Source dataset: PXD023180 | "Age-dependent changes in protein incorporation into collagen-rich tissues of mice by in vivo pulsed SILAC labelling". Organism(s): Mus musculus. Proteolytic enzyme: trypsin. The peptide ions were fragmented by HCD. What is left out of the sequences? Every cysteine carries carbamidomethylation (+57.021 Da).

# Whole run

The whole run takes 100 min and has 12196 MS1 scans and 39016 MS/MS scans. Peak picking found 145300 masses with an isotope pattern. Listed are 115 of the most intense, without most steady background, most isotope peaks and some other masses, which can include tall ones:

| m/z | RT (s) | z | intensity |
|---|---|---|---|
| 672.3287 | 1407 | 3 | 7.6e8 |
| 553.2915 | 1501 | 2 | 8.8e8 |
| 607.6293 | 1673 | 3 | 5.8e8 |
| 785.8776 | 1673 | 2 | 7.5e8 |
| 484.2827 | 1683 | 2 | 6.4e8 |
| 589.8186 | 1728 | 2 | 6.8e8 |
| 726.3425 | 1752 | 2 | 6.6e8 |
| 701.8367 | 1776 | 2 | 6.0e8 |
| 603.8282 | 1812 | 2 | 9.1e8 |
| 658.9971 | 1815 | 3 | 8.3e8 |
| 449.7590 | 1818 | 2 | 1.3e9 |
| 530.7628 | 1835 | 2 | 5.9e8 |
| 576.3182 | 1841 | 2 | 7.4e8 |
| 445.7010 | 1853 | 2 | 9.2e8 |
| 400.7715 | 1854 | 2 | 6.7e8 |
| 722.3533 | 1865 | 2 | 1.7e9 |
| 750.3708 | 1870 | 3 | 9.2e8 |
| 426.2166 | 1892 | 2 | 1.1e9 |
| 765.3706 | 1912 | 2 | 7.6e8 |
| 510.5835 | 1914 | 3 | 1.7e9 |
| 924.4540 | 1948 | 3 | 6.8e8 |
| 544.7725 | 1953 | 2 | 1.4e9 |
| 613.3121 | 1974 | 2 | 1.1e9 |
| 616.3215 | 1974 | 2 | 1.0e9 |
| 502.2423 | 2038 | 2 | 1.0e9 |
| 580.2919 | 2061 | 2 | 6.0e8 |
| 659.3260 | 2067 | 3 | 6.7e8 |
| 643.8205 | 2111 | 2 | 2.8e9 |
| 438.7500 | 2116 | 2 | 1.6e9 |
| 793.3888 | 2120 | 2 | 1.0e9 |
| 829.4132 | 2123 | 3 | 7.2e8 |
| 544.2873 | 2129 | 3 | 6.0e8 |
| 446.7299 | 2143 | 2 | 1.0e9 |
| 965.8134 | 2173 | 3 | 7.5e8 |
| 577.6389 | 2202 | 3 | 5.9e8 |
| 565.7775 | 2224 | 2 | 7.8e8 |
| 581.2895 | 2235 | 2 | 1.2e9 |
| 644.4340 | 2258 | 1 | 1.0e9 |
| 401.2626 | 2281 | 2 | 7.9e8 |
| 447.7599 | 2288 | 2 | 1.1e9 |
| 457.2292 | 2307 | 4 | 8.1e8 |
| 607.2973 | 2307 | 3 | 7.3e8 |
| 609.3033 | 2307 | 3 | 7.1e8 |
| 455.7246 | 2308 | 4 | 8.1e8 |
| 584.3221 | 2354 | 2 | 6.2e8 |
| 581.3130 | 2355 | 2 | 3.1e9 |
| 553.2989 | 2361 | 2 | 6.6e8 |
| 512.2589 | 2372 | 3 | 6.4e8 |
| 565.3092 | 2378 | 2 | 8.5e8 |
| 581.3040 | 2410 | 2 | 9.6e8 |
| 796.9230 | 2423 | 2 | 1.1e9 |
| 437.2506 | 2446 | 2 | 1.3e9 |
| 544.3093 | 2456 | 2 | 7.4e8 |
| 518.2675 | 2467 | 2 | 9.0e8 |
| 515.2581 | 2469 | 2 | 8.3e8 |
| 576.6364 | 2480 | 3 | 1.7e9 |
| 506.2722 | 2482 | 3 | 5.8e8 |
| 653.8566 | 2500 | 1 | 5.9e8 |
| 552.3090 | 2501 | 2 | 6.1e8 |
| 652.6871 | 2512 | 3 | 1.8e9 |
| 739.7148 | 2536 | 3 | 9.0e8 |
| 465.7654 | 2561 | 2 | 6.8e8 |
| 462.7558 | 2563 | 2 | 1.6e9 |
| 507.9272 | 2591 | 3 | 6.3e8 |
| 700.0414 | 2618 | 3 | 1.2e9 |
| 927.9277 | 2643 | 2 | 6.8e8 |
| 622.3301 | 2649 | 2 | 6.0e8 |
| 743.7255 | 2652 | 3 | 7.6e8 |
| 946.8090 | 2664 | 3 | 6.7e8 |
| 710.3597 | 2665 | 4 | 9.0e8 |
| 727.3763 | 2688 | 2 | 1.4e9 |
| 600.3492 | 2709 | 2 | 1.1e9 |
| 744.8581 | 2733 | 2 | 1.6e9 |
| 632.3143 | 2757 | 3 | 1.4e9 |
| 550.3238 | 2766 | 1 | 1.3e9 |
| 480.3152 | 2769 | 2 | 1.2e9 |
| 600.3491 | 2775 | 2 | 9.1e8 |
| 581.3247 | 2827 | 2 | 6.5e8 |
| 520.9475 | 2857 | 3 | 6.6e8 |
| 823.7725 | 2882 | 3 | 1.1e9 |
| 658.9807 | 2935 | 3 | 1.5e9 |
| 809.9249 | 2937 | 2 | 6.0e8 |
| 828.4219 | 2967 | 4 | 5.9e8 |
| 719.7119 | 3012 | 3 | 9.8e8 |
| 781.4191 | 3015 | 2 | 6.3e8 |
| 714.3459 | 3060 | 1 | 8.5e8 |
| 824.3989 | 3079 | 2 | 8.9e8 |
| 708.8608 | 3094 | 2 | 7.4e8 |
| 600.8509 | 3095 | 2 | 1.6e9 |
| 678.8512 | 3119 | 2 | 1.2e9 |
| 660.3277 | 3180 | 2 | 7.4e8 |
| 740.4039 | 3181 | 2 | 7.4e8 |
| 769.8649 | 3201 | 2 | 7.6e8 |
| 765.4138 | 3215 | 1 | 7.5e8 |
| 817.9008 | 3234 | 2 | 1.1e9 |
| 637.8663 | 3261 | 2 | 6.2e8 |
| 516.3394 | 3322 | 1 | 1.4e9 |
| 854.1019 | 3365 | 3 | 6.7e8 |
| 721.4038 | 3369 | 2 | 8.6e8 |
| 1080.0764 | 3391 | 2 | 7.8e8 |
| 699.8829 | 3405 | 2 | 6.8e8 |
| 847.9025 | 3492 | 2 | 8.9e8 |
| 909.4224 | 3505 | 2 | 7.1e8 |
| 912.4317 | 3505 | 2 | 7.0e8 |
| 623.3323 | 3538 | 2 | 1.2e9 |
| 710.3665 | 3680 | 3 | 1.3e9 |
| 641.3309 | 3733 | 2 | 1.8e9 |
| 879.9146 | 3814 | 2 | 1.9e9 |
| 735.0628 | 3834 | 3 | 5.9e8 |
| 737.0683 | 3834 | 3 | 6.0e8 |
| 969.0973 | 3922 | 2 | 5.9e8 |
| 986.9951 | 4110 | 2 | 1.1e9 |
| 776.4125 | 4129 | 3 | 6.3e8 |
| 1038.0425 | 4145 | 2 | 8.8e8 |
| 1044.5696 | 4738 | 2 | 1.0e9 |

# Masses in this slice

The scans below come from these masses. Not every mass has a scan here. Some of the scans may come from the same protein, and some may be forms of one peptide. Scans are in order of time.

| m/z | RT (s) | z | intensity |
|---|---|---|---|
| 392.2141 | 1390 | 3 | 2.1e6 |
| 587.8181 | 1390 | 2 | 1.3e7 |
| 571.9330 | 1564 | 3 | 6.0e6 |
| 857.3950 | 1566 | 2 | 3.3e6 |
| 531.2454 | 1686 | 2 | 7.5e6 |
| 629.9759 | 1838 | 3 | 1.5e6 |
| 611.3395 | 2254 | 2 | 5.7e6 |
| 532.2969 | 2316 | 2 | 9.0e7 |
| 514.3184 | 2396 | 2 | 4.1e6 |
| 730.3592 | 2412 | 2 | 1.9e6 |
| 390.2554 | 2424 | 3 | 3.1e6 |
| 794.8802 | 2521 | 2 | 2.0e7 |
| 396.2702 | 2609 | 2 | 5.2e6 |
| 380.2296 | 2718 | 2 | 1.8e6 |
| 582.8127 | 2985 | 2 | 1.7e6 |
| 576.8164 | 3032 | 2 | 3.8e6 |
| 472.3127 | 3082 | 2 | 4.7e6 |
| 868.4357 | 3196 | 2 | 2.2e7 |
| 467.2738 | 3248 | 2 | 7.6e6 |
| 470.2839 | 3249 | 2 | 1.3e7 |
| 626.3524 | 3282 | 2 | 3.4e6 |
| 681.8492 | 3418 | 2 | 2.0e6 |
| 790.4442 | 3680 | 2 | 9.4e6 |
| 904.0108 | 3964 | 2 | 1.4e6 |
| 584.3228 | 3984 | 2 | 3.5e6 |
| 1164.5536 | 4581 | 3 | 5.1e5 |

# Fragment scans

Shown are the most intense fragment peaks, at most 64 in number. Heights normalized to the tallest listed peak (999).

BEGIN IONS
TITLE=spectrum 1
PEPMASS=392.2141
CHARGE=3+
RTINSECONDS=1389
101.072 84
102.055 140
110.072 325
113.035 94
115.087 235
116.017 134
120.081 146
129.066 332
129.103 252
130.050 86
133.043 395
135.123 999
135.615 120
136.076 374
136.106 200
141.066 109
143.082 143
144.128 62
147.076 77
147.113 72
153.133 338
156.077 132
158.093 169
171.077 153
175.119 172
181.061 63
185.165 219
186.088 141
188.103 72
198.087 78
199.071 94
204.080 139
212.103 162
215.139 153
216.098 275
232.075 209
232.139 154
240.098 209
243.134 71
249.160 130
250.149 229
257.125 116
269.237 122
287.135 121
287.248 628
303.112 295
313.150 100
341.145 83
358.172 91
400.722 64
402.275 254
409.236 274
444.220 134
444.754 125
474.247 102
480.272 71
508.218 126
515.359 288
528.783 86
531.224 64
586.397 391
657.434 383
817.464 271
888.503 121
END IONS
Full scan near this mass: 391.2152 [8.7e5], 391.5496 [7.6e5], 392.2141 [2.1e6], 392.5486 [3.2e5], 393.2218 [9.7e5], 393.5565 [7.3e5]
What it could be:
- QQTCAIAKVR - strong, 90%
From: ABC-type organic anion transporter ABCA8B (Abca8b, Q8K440)
Peak labels:
133.043: imm(C(cam))
586.397: y5
657.434: y6
409.236: y7 2+
817.464: y7
402.275: y3
240.098: b2-NH3
175.119: y1
158.093: y1-NH3
257.125: b2
358.172: b3
101.072: a1
341.145: b3-NH3
400.722: y7-NH3 2+

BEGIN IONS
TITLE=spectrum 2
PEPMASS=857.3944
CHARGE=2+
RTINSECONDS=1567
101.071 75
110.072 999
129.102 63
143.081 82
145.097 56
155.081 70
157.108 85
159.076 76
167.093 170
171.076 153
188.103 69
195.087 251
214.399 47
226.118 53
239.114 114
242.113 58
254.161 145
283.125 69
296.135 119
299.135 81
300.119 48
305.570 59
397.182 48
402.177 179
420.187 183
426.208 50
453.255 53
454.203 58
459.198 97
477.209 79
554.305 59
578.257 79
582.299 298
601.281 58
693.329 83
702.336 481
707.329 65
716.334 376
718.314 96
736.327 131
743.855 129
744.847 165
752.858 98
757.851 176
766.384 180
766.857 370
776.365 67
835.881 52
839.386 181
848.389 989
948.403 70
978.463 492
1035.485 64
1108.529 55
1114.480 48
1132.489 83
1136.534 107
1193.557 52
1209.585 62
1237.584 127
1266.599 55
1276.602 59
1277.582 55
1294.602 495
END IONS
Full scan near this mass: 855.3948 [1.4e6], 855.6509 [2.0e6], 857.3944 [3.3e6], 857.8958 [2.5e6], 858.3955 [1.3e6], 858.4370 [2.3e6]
What it could be:
- RPGAAEPSPDGTTGHTY - very strong, 99%
From: Fibronectin (Fn1, P11276)
Peak labels:
110.072: imm(H)
848.389: p-H2O 2+
1294.602: b14
978.463: b10
716.334: b15 2+
766.857: b16 2+
582.299: b6
195.087: int(GH)
420.187: y3
766.384: b8
402.177: y3-H2O
757.851: b16-H2O 2+
167.093: int(GH-CO)
254.161: b2
736.327: y7
1237.584: b13
296.135: int(TGH)
239.114: int(HT)
1136.534: b12
459.198: y4-H2O
718.314: y7-H2O
1132.489: y11
143.081: int(AA)
477.209: y4
578.257: y5
159.076: int(GT)
948.403: y9
155.081: int(PG)
283.125: y2
707.329: b15-H2O 2+
1035.485: b11
1209.585: a13
1276.602: b14-H2O
554.305: a6
1277.582: b14-NH3
1266.599: a14
226.118: int(PGA)
453.255: b5
1114.480: y11-H2O
397.182: int(TTGH)
300.119: int(SPD)

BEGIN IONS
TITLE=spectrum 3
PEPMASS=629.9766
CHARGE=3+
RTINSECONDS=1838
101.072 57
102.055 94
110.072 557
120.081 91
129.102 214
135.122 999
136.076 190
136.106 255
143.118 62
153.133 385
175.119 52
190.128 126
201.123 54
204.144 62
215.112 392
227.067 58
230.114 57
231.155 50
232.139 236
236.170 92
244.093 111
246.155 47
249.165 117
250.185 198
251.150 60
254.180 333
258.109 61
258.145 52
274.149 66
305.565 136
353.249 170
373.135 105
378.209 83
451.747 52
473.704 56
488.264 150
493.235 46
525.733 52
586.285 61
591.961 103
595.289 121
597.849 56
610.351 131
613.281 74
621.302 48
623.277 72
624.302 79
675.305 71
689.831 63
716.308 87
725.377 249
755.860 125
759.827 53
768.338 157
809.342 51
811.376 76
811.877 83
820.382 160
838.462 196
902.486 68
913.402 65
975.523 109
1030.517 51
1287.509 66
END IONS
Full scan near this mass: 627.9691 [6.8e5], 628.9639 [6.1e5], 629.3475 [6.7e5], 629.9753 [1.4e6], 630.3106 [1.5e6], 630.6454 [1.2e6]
What it could be:
- NK(+6)EDQYEHLDAADVTK(+6) - very strong, 99%
From: Heat shock 70 kDa protein 4 (Hspa4, Q61316)
Peak labels:
135.122: y1-H2O
110.072: imm(H)
153.133: y1
254.180: y2
136.106: y1-NH3
725.377: y7
232.139: b2-NH3
838.462: y8
136.076: imm(Y)
353.249: y3
820.382: y14 2+
768.338: b13 2+
488.264: y9 2+
610.351: y6
755.860: y13 2+
249.165: b2
244.093: int(DQ)
975.523: y9
373.135: int(EDQ)
591.961: y15 3+
102.055: imm(E)
236.170: y2-H2O
378.209: b3
811.877: y14-H2O 2+ 13C
624.302: p-NH3 3+
811.376: y14-H2O 2+
675.305: b11 2+
913.402: b7
689.831: y12-NH3 2+
258.109: int(DAA)
251.150: int(HL)
101.072: imm(Q)
201.123: int(VT)
759.827: b13-NH3 2+
525.733: b8 2+
231.155: b2-H2O
493.235: b4

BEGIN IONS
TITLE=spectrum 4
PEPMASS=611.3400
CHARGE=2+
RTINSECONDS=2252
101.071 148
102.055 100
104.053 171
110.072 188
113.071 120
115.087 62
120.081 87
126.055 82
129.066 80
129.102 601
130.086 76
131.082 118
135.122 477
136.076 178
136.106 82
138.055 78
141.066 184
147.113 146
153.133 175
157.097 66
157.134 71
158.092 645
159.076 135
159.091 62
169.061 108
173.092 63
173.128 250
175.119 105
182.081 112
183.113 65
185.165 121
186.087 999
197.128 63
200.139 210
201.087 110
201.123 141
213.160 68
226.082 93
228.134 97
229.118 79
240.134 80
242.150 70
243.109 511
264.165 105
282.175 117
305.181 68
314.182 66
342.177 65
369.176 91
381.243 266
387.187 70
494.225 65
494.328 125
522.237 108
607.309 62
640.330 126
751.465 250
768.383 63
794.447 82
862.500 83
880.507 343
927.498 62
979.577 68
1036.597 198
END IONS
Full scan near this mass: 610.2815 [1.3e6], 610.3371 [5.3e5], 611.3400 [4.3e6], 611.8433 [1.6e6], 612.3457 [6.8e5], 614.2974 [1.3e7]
What it could be:
- NAGVEGSLIVEK(+6) - very strong, 99%
From: 60 kDa heat shock protein, mitochondrial (Hspd1, P63038)
Peak labels:
186.087: b2
158.092: a2
129.102: int(GV-CO)
243.109: b3
135.122: y1-H2O
880.507: y8
381.243: y3
751.465: y7
173.128: int(SL-CO)
1036.597: y10
153.133: y1
101.071: int(AG-CO)
201.123: int(SL)
494.328: y4
185.165: int(IV-CO)
282.175: y2
169.061: b2-NH3
264.165: y2-H2O
102.055: imm(E)
228.134: int(AGV)
226.082: b3-NH3
862.500: y8-H2O
136.106: y1-NH3
129.066: int(AG)
229.118: int(VE)
387.187: int(EGSL)
213.160: int(IV)
979.577: y9
314.182: a4
157.097: int(GV)
183.113: int(SL-H2O)
342.177: b4

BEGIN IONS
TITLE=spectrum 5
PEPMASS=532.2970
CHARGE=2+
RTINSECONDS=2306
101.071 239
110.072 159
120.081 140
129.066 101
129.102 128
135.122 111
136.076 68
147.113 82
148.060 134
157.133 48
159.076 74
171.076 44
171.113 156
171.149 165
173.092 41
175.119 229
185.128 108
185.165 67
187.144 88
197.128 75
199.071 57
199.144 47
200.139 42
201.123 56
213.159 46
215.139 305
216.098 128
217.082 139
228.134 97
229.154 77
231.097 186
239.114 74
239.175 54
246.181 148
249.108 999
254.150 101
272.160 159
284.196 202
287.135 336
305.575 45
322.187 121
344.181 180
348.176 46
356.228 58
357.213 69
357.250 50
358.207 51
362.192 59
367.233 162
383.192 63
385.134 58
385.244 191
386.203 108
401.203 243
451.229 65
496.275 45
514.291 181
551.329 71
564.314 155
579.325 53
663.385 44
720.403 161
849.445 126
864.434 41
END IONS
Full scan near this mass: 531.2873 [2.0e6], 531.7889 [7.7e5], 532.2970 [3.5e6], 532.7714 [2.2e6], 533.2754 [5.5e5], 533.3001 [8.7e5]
What it could be: none found

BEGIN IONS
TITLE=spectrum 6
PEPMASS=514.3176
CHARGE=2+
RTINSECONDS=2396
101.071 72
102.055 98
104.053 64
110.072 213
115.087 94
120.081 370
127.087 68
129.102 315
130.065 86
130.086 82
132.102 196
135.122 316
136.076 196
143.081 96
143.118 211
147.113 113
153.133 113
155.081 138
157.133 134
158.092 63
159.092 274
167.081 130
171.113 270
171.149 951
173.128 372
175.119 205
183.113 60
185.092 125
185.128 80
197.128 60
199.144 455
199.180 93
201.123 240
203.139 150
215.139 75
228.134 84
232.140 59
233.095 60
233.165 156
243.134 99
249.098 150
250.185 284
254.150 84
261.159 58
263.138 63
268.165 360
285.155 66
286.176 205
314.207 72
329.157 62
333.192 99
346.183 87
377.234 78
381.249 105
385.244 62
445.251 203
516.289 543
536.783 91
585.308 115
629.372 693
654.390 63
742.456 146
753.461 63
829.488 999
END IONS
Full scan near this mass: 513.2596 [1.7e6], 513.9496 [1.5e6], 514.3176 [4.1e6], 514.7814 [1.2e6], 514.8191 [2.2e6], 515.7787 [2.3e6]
What it could be:
- VVSIIAVNGR - very strong, 99%
From: Fibronectin (Fn1, P11276)
Peak labels:
829.488: y8
171.149: a2
629.372: y6
516.289: y5
199.144: b2
173.128: int(SI-CO)
268.165: b3-H2O
171.113: int(AV)
201.123: int(SI)
143.118: int(AV-CO)
175.119: y1
286.176: b3
445.251: y4
742.456: y7
157.133: int(IA-CO)
381.249: b4-H2O
346.183: y3
185.128: int(IA)
314.207: int(SII)
285.155: int(AVN)
158.092: y1-NH3
329.157: y3-NH3
385.244: int(SIIA)
183.113: int(SI-H2O)
232.140: y2

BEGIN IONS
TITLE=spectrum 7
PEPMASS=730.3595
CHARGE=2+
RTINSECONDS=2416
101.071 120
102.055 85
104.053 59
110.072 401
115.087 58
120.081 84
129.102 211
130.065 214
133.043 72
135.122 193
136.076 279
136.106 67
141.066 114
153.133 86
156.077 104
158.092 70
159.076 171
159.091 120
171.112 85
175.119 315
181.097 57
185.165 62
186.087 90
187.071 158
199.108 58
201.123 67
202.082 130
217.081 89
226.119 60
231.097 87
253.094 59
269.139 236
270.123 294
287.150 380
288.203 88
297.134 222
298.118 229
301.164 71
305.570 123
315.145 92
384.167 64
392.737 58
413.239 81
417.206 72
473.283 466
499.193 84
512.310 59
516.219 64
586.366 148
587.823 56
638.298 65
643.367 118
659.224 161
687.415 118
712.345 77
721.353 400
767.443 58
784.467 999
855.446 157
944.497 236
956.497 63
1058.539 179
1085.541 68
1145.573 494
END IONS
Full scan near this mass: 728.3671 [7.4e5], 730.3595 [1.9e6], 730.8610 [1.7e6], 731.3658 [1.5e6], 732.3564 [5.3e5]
What it could be:
- QWSNCPTIGQIR - very strong, 99%
From: Cathepsin B (Ctsb, P10605)
Peak labels:
784.467: y7
1145.573: y10
473.283: y4
721.353: p-H2O 2+
287.150: a2
175.119: y1
944.497: y8
298.118: b2-NH3
297.134: b2-H2O
1058.539: y9
659.224: b5-NH3
586.366: y5
202.082: int(SN)
159.091: imm(W)
101.071: a1
687.415: y6
315.145: b2
186.087: int(GQ)
288.203: y2
171.112: int(IG)
499.193: b4-NH3
133.043: imm(C(cam))
158.092: y1-NH3
384.167: b3-H2O
516.219: b4
767.443: y7-NH3
392.737: y7 2+
199.108: int(PT)
181.097: int(PT-H2O)

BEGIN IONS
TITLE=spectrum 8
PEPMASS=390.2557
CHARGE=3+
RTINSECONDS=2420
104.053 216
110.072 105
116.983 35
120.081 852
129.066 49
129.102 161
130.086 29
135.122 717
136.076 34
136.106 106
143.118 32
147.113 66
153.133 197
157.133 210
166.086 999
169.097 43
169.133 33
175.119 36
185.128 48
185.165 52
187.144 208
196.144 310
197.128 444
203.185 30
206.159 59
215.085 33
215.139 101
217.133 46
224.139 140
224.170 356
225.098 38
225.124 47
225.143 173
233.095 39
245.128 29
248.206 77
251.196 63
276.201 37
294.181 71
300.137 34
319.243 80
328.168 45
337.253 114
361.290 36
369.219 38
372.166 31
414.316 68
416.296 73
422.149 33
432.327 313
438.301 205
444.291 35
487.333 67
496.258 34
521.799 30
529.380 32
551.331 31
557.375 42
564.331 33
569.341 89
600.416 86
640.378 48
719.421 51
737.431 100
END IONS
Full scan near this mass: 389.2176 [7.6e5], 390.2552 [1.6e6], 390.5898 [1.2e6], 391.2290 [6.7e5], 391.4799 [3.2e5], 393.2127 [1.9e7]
What it could be:
- ALK(+6)IPAMTIAK(+6) - very strong, 99%
From: 60 kDa heat shock protein, mitochondrial (Hspd1, P63038)
Peak labels:
135.122: y1-H2O
224.170: y2
432.327: b4
104.053: imm(M)
157.133: a2
438.301: y4
153.133: y1
337.253: y3
136.106: y1-NH3
737.431: y7
569.341: y5
600.416: b6
319.243: b3
416.296: int(K(+6)IPA)
414.316: b4-H2O
206.159: y2-H2O
719.421: y7-H2O
640.378: y6
185.128: b2
369.219: y7 2+
361.290: int(LK(+6)I)
300.137: int(PAM)
529.380: b5
551.331: y5-H2O

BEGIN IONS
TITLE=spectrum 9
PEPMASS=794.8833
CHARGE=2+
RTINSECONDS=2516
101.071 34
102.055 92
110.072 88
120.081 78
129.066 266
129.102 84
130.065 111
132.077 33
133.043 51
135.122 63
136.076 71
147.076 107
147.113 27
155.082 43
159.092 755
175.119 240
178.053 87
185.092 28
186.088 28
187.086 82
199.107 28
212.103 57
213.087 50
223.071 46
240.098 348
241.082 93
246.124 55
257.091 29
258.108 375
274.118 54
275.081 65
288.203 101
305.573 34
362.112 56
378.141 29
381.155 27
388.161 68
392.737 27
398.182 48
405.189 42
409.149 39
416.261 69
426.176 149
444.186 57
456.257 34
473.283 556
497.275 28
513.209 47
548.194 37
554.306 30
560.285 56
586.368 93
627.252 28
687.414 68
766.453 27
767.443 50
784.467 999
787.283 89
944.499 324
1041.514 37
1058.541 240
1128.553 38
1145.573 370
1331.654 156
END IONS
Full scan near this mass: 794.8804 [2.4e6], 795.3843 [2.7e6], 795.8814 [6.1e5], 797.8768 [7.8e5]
Compared with scan 7, the neutral mass is about 129.05 Da heavier. Shared peaks include that scan's y4, y5, y6, y7, y7 2+, y8, y9 and y10. Moved by the same mass: that scan's b2 to 444.186 (b3 here).
What it could be:
- EQWSNCPTIGQIR - very strong, 99%
From: Cathepsin B (Ctsb, P10605)
Peak labels:
784.467: y7
159.092: imm(W)
473.283: y4
258.108: b2
1145.573: y10
240.098: b2-H2O
944.499: y8
175.119: y1
1058.541: y9
1331.654: y11
426.176: b3-H2O
288.203: y2
241.082: b2-NH3
586.368: y5
102.055: a1
787.283: b6-H2O
416.261: y3
388.161: int(WSN)
687.414: y6
275.081: int(NC)
444.186: b3
362.112: int(SNC)
246.124: int(WS-CO)
274.118: int(WS)
133.043: imm(C(cam))
767.443: y7-NH3
513.209: b4-H2O
1128.553: y10-NH3
1041.514: y9-NH3
548.194: int(WSNC)
456.257: y4-NH3
101.071: imm(Q)
186.088: int(GQ)
199.107: int(PT)
627.252: b5-H2O
497.275: int(PTIGQ)
766.453: y7-H2O
392.737: y7 2+

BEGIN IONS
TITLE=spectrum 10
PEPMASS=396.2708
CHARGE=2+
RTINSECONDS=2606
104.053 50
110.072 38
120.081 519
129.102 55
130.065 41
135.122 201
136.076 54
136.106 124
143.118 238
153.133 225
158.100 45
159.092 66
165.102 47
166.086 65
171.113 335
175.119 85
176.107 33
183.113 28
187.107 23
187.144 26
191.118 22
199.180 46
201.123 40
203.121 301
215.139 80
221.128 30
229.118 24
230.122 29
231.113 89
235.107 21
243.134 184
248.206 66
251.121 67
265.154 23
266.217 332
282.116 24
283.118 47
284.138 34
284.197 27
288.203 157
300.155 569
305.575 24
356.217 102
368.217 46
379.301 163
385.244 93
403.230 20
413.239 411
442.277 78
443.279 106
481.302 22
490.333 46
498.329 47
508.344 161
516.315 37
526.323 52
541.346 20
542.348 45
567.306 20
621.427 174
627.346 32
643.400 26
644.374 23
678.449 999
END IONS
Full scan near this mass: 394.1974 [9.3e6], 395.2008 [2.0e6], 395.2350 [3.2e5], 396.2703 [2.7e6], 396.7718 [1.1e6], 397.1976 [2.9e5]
What it could be:
- IGIEIIK(+6) - very strong, 99%
From: 60 kDa heat shock protein, mitochondrial (Hspd1, P63038)
Peak labels:
678.449: y6
300.155: int(GIE)
413.239: b4
171.113: b2
266.217: y2
143.118: a2
153.133: y1
135.122: y1-H2O
243.134: int(IE)
621.427: y5
379.301: y3
508.344: y4
136.106: y1-NH3
356.217: int(IEI)
385.244: a4
215.139: int(IE-CO)
248.206: y2-H2O
526.323: b5
498.329: a5
490.333: y4-H2O
284.197: b3

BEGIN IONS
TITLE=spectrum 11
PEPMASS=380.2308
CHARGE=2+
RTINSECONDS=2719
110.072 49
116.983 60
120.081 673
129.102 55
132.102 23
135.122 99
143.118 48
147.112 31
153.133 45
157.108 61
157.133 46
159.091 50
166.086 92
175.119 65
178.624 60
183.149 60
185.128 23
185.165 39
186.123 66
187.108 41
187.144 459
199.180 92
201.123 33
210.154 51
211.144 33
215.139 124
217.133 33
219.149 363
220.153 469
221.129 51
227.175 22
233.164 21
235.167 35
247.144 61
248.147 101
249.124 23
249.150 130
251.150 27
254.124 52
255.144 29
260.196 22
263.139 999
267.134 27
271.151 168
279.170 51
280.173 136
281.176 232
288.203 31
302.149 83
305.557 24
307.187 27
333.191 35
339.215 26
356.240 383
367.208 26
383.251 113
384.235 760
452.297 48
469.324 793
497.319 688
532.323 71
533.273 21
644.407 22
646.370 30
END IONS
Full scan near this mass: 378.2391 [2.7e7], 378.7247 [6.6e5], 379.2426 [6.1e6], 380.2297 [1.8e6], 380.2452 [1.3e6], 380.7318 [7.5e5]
What it could be:
- IGGIRML - moderate, 80%
- other - very weak, 20%
From: Proprotein convertase subtilisin/kexin type 6 (Pcsk6, F6XJP7), if the peptide is right
Peak labels:
263.139: y2
469.324: a5
384.235: int(GGIR)
497.319: b5
532.323: y4
143.118: a2
646.370: y6
132.102: y1

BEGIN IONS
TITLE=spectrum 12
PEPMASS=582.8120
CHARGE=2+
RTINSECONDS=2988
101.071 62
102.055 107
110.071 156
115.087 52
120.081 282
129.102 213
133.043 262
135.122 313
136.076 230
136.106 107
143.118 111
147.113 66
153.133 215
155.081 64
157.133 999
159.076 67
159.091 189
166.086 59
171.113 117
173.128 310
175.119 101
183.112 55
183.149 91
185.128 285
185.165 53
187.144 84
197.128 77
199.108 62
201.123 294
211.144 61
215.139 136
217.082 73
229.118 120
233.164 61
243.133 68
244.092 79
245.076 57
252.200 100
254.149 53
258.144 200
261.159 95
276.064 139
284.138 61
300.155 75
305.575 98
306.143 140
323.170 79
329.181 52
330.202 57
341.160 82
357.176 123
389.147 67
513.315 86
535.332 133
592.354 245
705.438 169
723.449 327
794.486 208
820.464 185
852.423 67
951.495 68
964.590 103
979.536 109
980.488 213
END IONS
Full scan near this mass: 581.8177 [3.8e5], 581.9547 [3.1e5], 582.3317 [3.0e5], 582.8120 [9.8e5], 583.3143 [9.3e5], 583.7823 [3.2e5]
What it could be:
- ALCDLGPWVK(+6) - very strong, 99%
From: Vitamin K epoxide reductase complex subunit 1-like protein 1 (Vkorc1l1, Q6TEK5)
Peak labels:
157.133: a2
135.122: y1-H2O
185.128: b2
133.043: imm(C(cam))
592.354: y5
153.133: y1
980.488: y8
159.091: imm(W)
820.464: y7
705.438: y6
535.332: y4
136.106: y1-NH3
252.200: y2
341.160: int(GPW)
389.147: int(LCD)

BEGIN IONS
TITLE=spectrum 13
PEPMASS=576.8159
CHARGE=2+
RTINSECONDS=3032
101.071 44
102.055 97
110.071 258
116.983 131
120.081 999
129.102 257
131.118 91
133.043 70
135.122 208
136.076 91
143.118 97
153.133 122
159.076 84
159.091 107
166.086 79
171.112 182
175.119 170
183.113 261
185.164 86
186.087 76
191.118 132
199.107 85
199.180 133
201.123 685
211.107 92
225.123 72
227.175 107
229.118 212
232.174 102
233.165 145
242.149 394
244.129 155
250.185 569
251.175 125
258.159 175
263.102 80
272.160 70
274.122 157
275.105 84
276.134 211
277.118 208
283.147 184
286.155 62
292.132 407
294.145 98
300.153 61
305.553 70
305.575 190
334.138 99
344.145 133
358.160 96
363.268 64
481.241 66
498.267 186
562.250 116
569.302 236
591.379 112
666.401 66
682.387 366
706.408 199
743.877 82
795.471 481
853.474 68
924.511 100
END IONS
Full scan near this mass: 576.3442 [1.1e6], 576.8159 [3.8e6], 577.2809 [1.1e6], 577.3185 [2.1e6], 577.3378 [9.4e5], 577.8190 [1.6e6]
What it could be:
- EVAFDVEIPK(+6) - very strong, 99%
From: Inter-alpha-trypsin inhibitor heavy chain H1 (Itih1, Q61702)
Peak labels:
120.081: imm(F)
201.123: a2
250.185: y2
229.118: b2
135.122: y1-H2O
706.408: y6
344.145: int(DVE)
153.133: y1
562.250: b5
591.379: y5
232.174: y2-H2O
924.511: y8
334.138: int(AFD)
102.055: a1
211.107: b2-H2O
272.160: a3
853.474: y7
363.268: y3
300.153: b3

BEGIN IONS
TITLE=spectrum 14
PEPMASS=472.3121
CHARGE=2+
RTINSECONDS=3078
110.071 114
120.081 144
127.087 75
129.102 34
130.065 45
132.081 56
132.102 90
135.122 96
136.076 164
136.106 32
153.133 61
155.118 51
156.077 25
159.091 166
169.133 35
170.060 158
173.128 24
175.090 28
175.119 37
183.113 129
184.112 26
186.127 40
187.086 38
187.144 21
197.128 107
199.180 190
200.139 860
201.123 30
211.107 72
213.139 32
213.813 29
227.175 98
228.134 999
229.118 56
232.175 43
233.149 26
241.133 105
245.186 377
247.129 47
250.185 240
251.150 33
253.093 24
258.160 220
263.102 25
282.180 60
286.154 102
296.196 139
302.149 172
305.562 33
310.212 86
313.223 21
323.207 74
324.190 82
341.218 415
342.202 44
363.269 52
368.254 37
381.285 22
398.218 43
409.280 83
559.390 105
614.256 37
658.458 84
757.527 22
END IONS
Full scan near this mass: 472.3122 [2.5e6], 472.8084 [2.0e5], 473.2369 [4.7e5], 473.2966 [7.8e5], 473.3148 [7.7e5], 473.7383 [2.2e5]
What it could be:
- WVVPVLPK(+6) - moderate, 80%
- other - very weak, 20%
From: Ubiquitin carboxyl-terminal hydrolase 9X (Usp9x, P70398) (or a close relative), if the peptide is right
Peak labels:
250.185: y2
258.160: a2
159.091: imm(W)
559.390: y5
286.154: b2
135.122: y1-H2O
658.458: y6
153.133: y1
363.269: y3
232.175: y2-H2O
136.106: y1-NH3
757.527: y7

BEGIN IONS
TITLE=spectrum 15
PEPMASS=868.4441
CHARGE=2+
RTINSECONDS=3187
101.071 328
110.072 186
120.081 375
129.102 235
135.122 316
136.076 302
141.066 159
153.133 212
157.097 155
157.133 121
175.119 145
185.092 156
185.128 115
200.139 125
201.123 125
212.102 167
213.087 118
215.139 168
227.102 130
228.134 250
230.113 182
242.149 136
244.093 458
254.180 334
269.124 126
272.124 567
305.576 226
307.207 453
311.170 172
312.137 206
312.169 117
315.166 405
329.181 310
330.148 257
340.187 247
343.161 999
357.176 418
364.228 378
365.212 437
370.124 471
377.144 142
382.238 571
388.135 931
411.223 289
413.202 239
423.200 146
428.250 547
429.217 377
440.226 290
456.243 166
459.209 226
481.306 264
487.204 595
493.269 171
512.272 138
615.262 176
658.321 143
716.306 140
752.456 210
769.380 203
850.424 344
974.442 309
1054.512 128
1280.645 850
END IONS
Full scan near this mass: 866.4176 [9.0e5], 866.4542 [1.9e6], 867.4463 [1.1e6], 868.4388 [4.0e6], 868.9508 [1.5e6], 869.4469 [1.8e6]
What it could be:
- VGDAIPSVEVFEGEPGK(+6) - very strong, 98%
From: Peroxiredoxin-5, mitochondrial (Prdx5, P99029)
Peak labels:
343.161: b4
1280.645: y12
272.124: b3
428.250: a5
244.093: int(GDA)
307.207: y3
357.176: int(GDAI)
315.166: a4
120.081: imm(F)
850.424: b9-H2O
135.122: y1-H2O
413.202: int(PSVE)
129.102: a2
153.133: y1
769.380: y7
493.269: y5
456.243: b5
157.097: b2
512.272: int(PSVEV)

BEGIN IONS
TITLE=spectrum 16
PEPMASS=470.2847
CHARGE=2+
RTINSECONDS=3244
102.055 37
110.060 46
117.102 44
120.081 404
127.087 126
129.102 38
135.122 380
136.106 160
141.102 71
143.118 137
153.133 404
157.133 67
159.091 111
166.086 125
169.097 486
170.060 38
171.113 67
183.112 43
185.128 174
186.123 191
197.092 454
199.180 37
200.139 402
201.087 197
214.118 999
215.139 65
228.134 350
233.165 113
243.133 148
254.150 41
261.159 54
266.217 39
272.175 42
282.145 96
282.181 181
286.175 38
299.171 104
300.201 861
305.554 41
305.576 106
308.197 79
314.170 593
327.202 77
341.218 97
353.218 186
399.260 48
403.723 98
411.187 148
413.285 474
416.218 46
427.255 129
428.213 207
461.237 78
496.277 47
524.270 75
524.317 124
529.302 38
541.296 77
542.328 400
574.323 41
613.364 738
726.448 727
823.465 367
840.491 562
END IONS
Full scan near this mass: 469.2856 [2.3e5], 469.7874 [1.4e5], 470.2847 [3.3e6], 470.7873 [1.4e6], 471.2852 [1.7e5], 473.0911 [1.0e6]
What it could be:
- VNLAELFK(+6) - very strong, 99%
From: Peroxiredoxin-5, mitochondrial (Prdx5, P99029)
Peak labels:
214.118: b2
300.201: y2
613.364: y5
726.448: y6
314.170: int(LAE)
840.491: y7
413.285: y3
197.092: b2-NH3
120.081: imm(F)
153.133: y1
200.139: int(NL-CO)
542.328: y4
135.122: y1-H2O
823.465: y7-NH3
228.134: int(NL)
428.213: int(NLAE)
201.087: int(AE)
186.123: a2
185.128: int(LA)
136.106: y1-NH3
243.133: int(EL)
427.255: int(LAEL)
524.317: y4-H2O
233.165: int(LF-CO)
299.171: int(NLA)
461.237: int(AELF)
327.202: b3
157.133: int(LA-CO)
215.139: int(EL-CO)
261.159: int(LF)
102.055: imm(E)

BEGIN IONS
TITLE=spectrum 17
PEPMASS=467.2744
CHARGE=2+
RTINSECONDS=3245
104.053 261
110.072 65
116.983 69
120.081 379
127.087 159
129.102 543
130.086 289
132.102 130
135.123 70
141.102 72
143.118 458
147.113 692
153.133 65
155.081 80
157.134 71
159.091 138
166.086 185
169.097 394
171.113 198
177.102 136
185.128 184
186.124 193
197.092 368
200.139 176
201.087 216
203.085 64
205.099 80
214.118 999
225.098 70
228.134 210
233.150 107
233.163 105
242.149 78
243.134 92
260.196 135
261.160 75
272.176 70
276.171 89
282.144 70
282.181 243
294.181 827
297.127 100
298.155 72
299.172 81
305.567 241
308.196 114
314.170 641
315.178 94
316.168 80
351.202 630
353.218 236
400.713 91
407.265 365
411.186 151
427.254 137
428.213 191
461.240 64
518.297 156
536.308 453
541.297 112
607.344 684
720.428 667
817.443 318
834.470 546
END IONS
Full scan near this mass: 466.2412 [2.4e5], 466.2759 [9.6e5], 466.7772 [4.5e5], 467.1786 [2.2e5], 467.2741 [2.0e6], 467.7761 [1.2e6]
Against scan 16, the neutral mass is about 6.02 Da lighter. Recurring here: that scan's b2. Shifted by that mass: that scan's y1 to 147.113, y2 to 294.181, y3 to 407.265, y4 to 536.308, y5 to 607.344.
What it could be:
- VNLAELFK - very strong, 99%
From: Peroxiredoxin-5, mitochondrial (Prdx5, P99029)
Peak labels:
214.118: b2
294.181: y2
147.113: y1
607.344: y5
720.428: y6
314.170: int(LAE)
834.470: y7
129.102: y1-H2O
536.308: y4
120.081: imm(F)
197.092: b2-NH3
407.265: y3
817.443: y7-NH3
130.086: y1-NH3
201.087: int(AE)
228.134: int(NL)
186.124: a2
428.213: int(NLAE)
185.128: int(LA)
200.139: int(NL-CO)
518.297: y4-H2O
427.254: int(LAEL)
233.163: int(LF-CO)
243.134: int(EL)
276.171: y2-H2O
299.172: int(NLA)
261.160: int(LF)
157.134: int(LA-CO)
461.240: int(AELF)

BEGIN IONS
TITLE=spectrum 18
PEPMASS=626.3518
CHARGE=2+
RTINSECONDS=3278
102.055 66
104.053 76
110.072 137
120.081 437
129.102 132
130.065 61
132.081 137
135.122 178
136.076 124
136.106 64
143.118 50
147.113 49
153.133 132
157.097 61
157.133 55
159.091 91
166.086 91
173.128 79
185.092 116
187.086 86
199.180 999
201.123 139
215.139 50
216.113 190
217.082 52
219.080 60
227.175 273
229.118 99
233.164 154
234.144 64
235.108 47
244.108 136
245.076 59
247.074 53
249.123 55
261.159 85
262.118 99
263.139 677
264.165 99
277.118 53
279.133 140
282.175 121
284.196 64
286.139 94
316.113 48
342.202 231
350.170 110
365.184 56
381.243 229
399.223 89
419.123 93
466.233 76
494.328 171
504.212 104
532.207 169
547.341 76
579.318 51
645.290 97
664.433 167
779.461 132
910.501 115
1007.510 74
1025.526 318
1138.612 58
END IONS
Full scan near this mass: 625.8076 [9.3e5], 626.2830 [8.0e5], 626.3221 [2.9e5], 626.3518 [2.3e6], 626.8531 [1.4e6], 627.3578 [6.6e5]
What it could be:
- LLDMDGIIVEK(+6) - very strong, 99%
From: Eukaryotic translation initiation factor 3 subunit A (Eif3a, P23116)
Peak labels:
199.180: a2
1025.526: y9
227.175: b2
342.202: b3
381.243: y3
135.122: y1-H2O
494.328: y4
664.433: y6
153.133: y1
779.461: y7
282.175: y2
910.501: y8
264.165: y2-H2O
645.290: b6
286.139: int(DGI)
419.123: int(DMDG)
399.223: int(DGII)
104.053: imm(M)
1007.510: y9-H2O
102.055: imm(E)
136.106: y1-NH3
284.196: int(GII)
1138.612: y10

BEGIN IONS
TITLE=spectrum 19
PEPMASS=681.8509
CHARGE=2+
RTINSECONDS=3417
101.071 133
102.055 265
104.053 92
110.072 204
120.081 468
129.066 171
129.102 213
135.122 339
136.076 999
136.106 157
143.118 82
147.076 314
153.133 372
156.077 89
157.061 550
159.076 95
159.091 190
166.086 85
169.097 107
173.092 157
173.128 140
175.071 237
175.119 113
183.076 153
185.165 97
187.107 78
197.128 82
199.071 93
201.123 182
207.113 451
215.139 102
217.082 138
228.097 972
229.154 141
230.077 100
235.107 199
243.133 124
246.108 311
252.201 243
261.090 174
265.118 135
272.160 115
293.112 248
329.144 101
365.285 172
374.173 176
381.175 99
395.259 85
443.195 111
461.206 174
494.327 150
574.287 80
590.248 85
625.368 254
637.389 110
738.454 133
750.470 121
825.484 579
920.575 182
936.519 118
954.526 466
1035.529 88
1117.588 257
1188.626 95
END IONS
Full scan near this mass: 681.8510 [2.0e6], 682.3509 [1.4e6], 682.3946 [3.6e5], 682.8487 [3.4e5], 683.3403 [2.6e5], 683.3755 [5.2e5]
What it could be:
- SSAYESLMEIVK(+6) - very strong, 99%
From: Importin subunit beta-1 (Kpnb1, P70168)
Peak labels:
136.076: imm(Y)
228.097: b3-H2O
825.484: y7
157.061: b2-H2O
954.526: y8
207.113: int(AY-CO)
153.133: y1
135.122: y1-H2O
147.076: a2
246.108: b3
102.055: imm(E)
1117.588: y9
625.368: y5
293.112: int(YE)
252.201: y2
175.071: b2
235.107: int(AY)
201.123: int(SL)
374.173: int(LME)
461.206: int(ESLM)
261.090: int(ME)
365.285: y3
136.106: y1-NH3
494.327: y4
173.128: int(SL-CO)
217.082: int(ES)
265.118: int(YE-CO)
738.454: y6
243.133: int(EI)
936.519: y8-H2O
215.139: int(EI-CO)
159.076: int(SA)
1188.626: y10
199.071: int(ES-H2O)
104.053: imm(M)

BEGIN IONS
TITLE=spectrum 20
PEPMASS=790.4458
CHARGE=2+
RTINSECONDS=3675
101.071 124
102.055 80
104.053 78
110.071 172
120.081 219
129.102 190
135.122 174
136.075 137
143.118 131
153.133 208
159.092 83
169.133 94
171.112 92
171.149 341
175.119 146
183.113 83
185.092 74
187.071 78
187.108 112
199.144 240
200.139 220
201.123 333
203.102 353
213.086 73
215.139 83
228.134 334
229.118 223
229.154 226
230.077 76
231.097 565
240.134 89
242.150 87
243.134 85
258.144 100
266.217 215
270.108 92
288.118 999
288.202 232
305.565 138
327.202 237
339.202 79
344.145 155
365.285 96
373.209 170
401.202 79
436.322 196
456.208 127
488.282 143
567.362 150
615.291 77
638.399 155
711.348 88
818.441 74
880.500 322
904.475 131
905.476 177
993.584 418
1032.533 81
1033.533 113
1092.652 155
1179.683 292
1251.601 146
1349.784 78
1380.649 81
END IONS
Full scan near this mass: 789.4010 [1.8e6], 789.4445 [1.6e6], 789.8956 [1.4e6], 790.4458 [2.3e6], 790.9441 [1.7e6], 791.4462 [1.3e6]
What it could be:
- TEGLSVLNQAMAVIK(+6) - very strong, 99%
From: Eukaryotic translation initiation factor 2 subunit 1 (Eif2s1, Q6ZWX6)
Peak labels:
288.118: b3
231.097: b2
993.584: y9
203.102: a2
228.134: int(LN)
201.123: int(LS)
880.500: y8
1179.683: y11
327.202: int(VLN)
200.139: int(LN-CO)
266.217: y2
153.133: y1
436.322: y4
135.122: y1-H2O
373.209: a4
1092.652: y10
638.399: y6
567.362: y5
143.118: int(GL-CO)
101.071: imm(Q)
187.108: int(SV)
258.144: int(GLS)
365.285: y3
171.112: int(GL)
270.108: b3-H2O
240.134: int(GLS-H2O)
183.113: int(LS-H2O)
102.055: imm(E)
401.202: b4
104.053: imm(M)
1349.784: y13
187.071: int(EG)
213.086: b2-H2O

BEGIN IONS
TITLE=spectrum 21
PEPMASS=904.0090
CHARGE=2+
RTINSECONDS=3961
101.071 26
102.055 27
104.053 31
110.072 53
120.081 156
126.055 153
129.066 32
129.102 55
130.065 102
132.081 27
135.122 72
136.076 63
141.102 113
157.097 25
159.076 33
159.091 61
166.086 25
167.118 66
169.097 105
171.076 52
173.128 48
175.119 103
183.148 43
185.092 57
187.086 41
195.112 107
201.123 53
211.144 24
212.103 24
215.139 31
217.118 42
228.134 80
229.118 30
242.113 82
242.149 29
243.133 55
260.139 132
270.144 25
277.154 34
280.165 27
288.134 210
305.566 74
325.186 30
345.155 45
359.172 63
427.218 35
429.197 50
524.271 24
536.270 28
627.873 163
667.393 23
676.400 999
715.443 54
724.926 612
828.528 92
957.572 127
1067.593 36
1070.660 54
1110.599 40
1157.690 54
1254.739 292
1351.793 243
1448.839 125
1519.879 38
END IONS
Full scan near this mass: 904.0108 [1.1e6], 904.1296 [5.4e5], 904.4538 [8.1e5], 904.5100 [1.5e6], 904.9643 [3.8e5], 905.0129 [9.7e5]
What it could be:
- TWAPPPSIELTNLLVR - very strong, 99%
From: Fibronectin (Fn1, P11276)
Peak labels:
676.400: y12 2+
724.926: y13 2+
1254.739: y11
1351.793: y12
288.134: b2
627.873: y11 2+
260.139: a2
957.572: y8
1448.839: y13
141.102: int(AP-CO)
195.112: int(PP)
169.097: int(AP)
175.119: y1
828.528: y7
228.134: int(NL)
167.118: int(PP-CO)
359.172: b3
159.091: imm(W)
185.092: int(PS)
243.133: int(IE)
1070.660: y9
1157.690: y10
715.443: y6
201.123: int(SI)
173.128: int(SI-CO)
1519.879: y14
427.218: int(PSIE)
215.139: int(LT)
102.055: imm(E)
157.097: int(PS-CO)
524.271: int(PPSIE)
667.393: y12-H2O 2+

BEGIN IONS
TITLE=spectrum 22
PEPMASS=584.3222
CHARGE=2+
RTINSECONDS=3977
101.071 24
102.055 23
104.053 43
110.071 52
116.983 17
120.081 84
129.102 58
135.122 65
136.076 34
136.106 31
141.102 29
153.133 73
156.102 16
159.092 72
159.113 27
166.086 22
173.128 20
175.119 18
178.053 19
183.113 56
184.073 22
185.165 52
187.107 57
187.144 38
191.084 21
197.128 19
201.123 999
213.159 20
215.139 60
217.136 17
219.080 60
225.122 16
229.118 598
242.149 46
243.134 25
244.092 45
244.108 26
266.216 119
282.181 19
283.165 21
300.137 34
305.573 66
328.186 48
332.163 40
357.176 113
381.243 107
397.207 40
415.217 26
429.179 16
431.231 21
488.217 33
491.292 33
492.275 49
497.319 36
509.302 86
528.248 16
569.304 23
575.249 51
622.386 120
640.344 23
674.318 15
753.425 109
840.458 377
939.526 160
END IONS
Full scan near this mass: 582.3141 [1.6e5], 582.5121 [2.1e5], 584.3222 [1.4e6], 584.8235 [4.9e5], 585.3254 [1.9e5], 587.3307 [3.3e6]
What it could be:
- DLVSMIQDLK(+6) - very strong, 99%
From: Receptor-type tyrosine-protein phosphatase C (Ptprc, P06800)
Peak labels:
201.123: a2
229.118: b2
840.458: y7
939.526: y8
622.386: y5
266.216: y2
357.176: int(IQD)
753.425: y6
381.243: y3
509.302: y4
153.133: y1
135.122: y1-H2O
219.080: int(SM)
187.107: int(VS)
185.165: int(LV-CO)
492.275: y4-NH3
328.186: b3
242.149: int(IQ)
244.092: int(QD)
104.053: imm(M)
397.207: b4-H2O
332.163: int(SMI)
491.292: y4-H2O
488.217: int(MIQD)
136.106: y1-NH3
159.113: int(VS-CO)
415.217: b4
101.071: imm(Q)
431.231: int(LVSM)
191.084: int(SM-CO)
213.159: int(LV)
528.248: b5-H2O

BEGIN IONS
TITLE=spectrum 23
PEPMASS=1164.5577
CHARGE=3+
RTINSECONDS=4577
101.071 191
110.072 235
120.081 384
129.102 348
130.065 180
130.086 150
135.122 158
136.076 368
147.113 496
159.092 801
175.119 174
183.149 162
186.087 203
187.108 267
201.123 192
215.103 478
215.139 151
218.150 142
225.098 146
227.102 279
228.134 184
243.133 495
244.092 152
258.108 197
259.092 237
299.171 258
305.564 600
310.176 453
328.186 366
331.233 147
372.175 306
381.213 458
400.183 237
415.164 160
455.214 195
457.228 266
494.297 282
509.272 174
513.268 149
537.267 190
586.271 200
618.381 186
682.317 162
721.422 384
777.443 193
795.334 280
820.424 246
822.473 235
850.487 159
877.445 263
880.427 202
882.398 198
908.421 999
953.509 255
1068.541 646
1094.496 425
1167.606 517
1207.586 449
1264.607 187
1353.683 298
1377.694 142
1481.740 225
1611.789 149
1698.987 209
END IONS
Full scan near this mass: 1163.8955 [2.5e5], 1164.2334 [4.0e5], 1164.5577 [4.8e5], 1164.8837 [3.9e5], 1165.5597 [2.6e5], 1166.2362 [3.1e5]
What it could be:
- HSVGNDANIWLGLNDMAAEGAWVDMTGGLLAYK with an M+2 precursor - strong, 90%
- HSVGNDANIWLGLN(deam)DMAAEGAWVDMTGGLLAYK with an M+1 precursor - very weak, 5%
Either deamidation, or the instrument picked a heavier isotope.
From: Tetranectin (Clec3b, P43025)
Peak labels (best match):
908.421: b9
159.092: imm(W)
1068.541: y10
1167.606: y11
147.113: y1
215.103: int(VD)
381.213: y3
310.176: y2
1207.586: b11
1094.496: b10
721.422: y7
136.076: imm(Y)
129.102: y1-H2O
1353.683: y12
494.297: y4
795.334: b8
187.108: int(SV)
299.171: int(ANI)
953.509: y9
400.183: int(GLND)
110.072: imm(H)
822.473: y8
1481.740: y14
186.087: int(AN)
880.427: a9
258.108: int(AEG)
1264.607: b12
228.134: int(NI)
130.086: y1-NH3
225.098: b2
1377.694: b13

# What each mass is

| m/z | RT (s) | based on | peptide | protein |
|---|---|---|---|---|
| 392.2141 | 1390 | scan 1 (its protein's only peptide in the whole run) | QQTCAIAKVR | Abca8b (rests on one peptide) |
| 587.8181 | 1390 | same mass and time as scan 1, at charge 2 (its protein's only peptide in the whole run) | QQTCAIAKVR | Abca8b (rests on one peptide) |
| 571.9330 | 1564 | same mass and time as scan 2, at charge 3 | RPGAAEPSPDGTTGHTY | Fn1 |
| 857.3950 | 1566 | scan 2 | RPGAAEPSPDGTTGHTY | Fn1 |
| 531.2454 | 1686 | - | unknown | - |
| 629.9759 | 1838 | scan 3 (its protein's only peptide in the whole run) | NK(+6)EDQYEHLDAADVTK(+6) | Hspa4 (rests on one peptide) |
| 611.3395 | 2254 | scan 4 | NAGVEGSLIVEK(+6) | Hspd1 |
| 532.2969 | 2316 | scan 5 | unknown | - |
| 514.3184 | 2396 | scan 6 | VVSIIAVNGR | Fn1 |
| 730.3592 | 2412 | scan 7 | QWSNCPTIGQIR | Ctsb |
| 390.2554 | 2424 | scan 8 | ALK(+6)IPAMTIAK(+6) | Hspd1 |
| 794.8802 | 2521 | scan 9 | EQWSNCPTIGQIR | Ctsb |
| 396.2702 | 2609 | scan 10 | IGIEIIK(+6) | Hspd1 |
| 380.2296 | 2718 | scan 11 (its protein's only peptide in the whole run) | IGGIRML (uncertain) | Pcsk6, if the peptide is right (rests on one peptide) |
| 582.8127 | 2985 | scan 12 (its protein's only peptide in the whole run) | ALCDLGPWVK(+6) | Vkorc1l1 (rests on one peptide) |
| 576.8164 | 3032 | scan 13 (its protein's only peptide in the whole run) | EVAFDVEIPK(+6) | Itih1 (rests on one peptide) |
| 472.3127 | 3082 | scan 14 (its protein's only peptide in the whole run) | WVVPVLPK(+6) (uncertain) | Usp9x (or a close relative), if the peptide is right (rests on one peptide) |
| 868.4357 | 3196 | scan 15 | VGDAIPSVEVFEGEPGK(+6) | Prdx5 |
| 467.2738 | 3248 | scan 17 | VNLAELFK | Prdx5 |
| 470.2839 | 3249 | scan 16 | VNLAELFK(+6) | Prdx5 |
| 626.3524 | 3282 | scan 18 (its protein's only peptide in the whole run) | LLDMDGIIVEK(+6) | Eif3a (rests on one peptide) |
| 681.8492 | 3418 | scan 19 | SSAYESLMEIVK(+6) | Kpnb1 |
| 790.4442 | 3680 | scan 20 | TEGLSVLNQAMAVIK(+6) | Eif2s1 |
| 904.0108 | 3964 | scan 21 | TWAPPPSIELTNLLVR | Fn1 |
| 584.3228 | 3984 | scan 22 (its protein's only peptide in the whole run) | DLVSMIQDLK(+6) | Ptprc (rests on one peptide) |
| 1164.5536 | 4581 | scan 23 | HSVGNDANIWLGLNDMAAEGAWVDMTGGLLAYK with an M+2 precursor | Clec3b |

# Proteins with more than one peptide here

- Scans 2, 6 and 21: 3 peptides of Fibronectin (Fn1, P11276). These scans cover residues 1376-1391, 1515-1524 and 2425-2441 of its 2477 residues.
- Scans 4, 8 and 10: 3 peptides of 60 kDa heat shock protein, mitochondrial (Hspd1, P63038). These scans cover residues 463-469 and 471-493 of its 573 residues.
- Scans 7 and 9: 2 peptides of Cathepsin B (Ctsb, P10605). These scans cover residues 88-100 of its 339 residues.
- Scans 15, 16 and 17: 2 peptides of Peroxiredoxin-5, mitochondrial (Prdx5, P99029). These scans cover residues 54-70 and 72-79 of its 210 residues.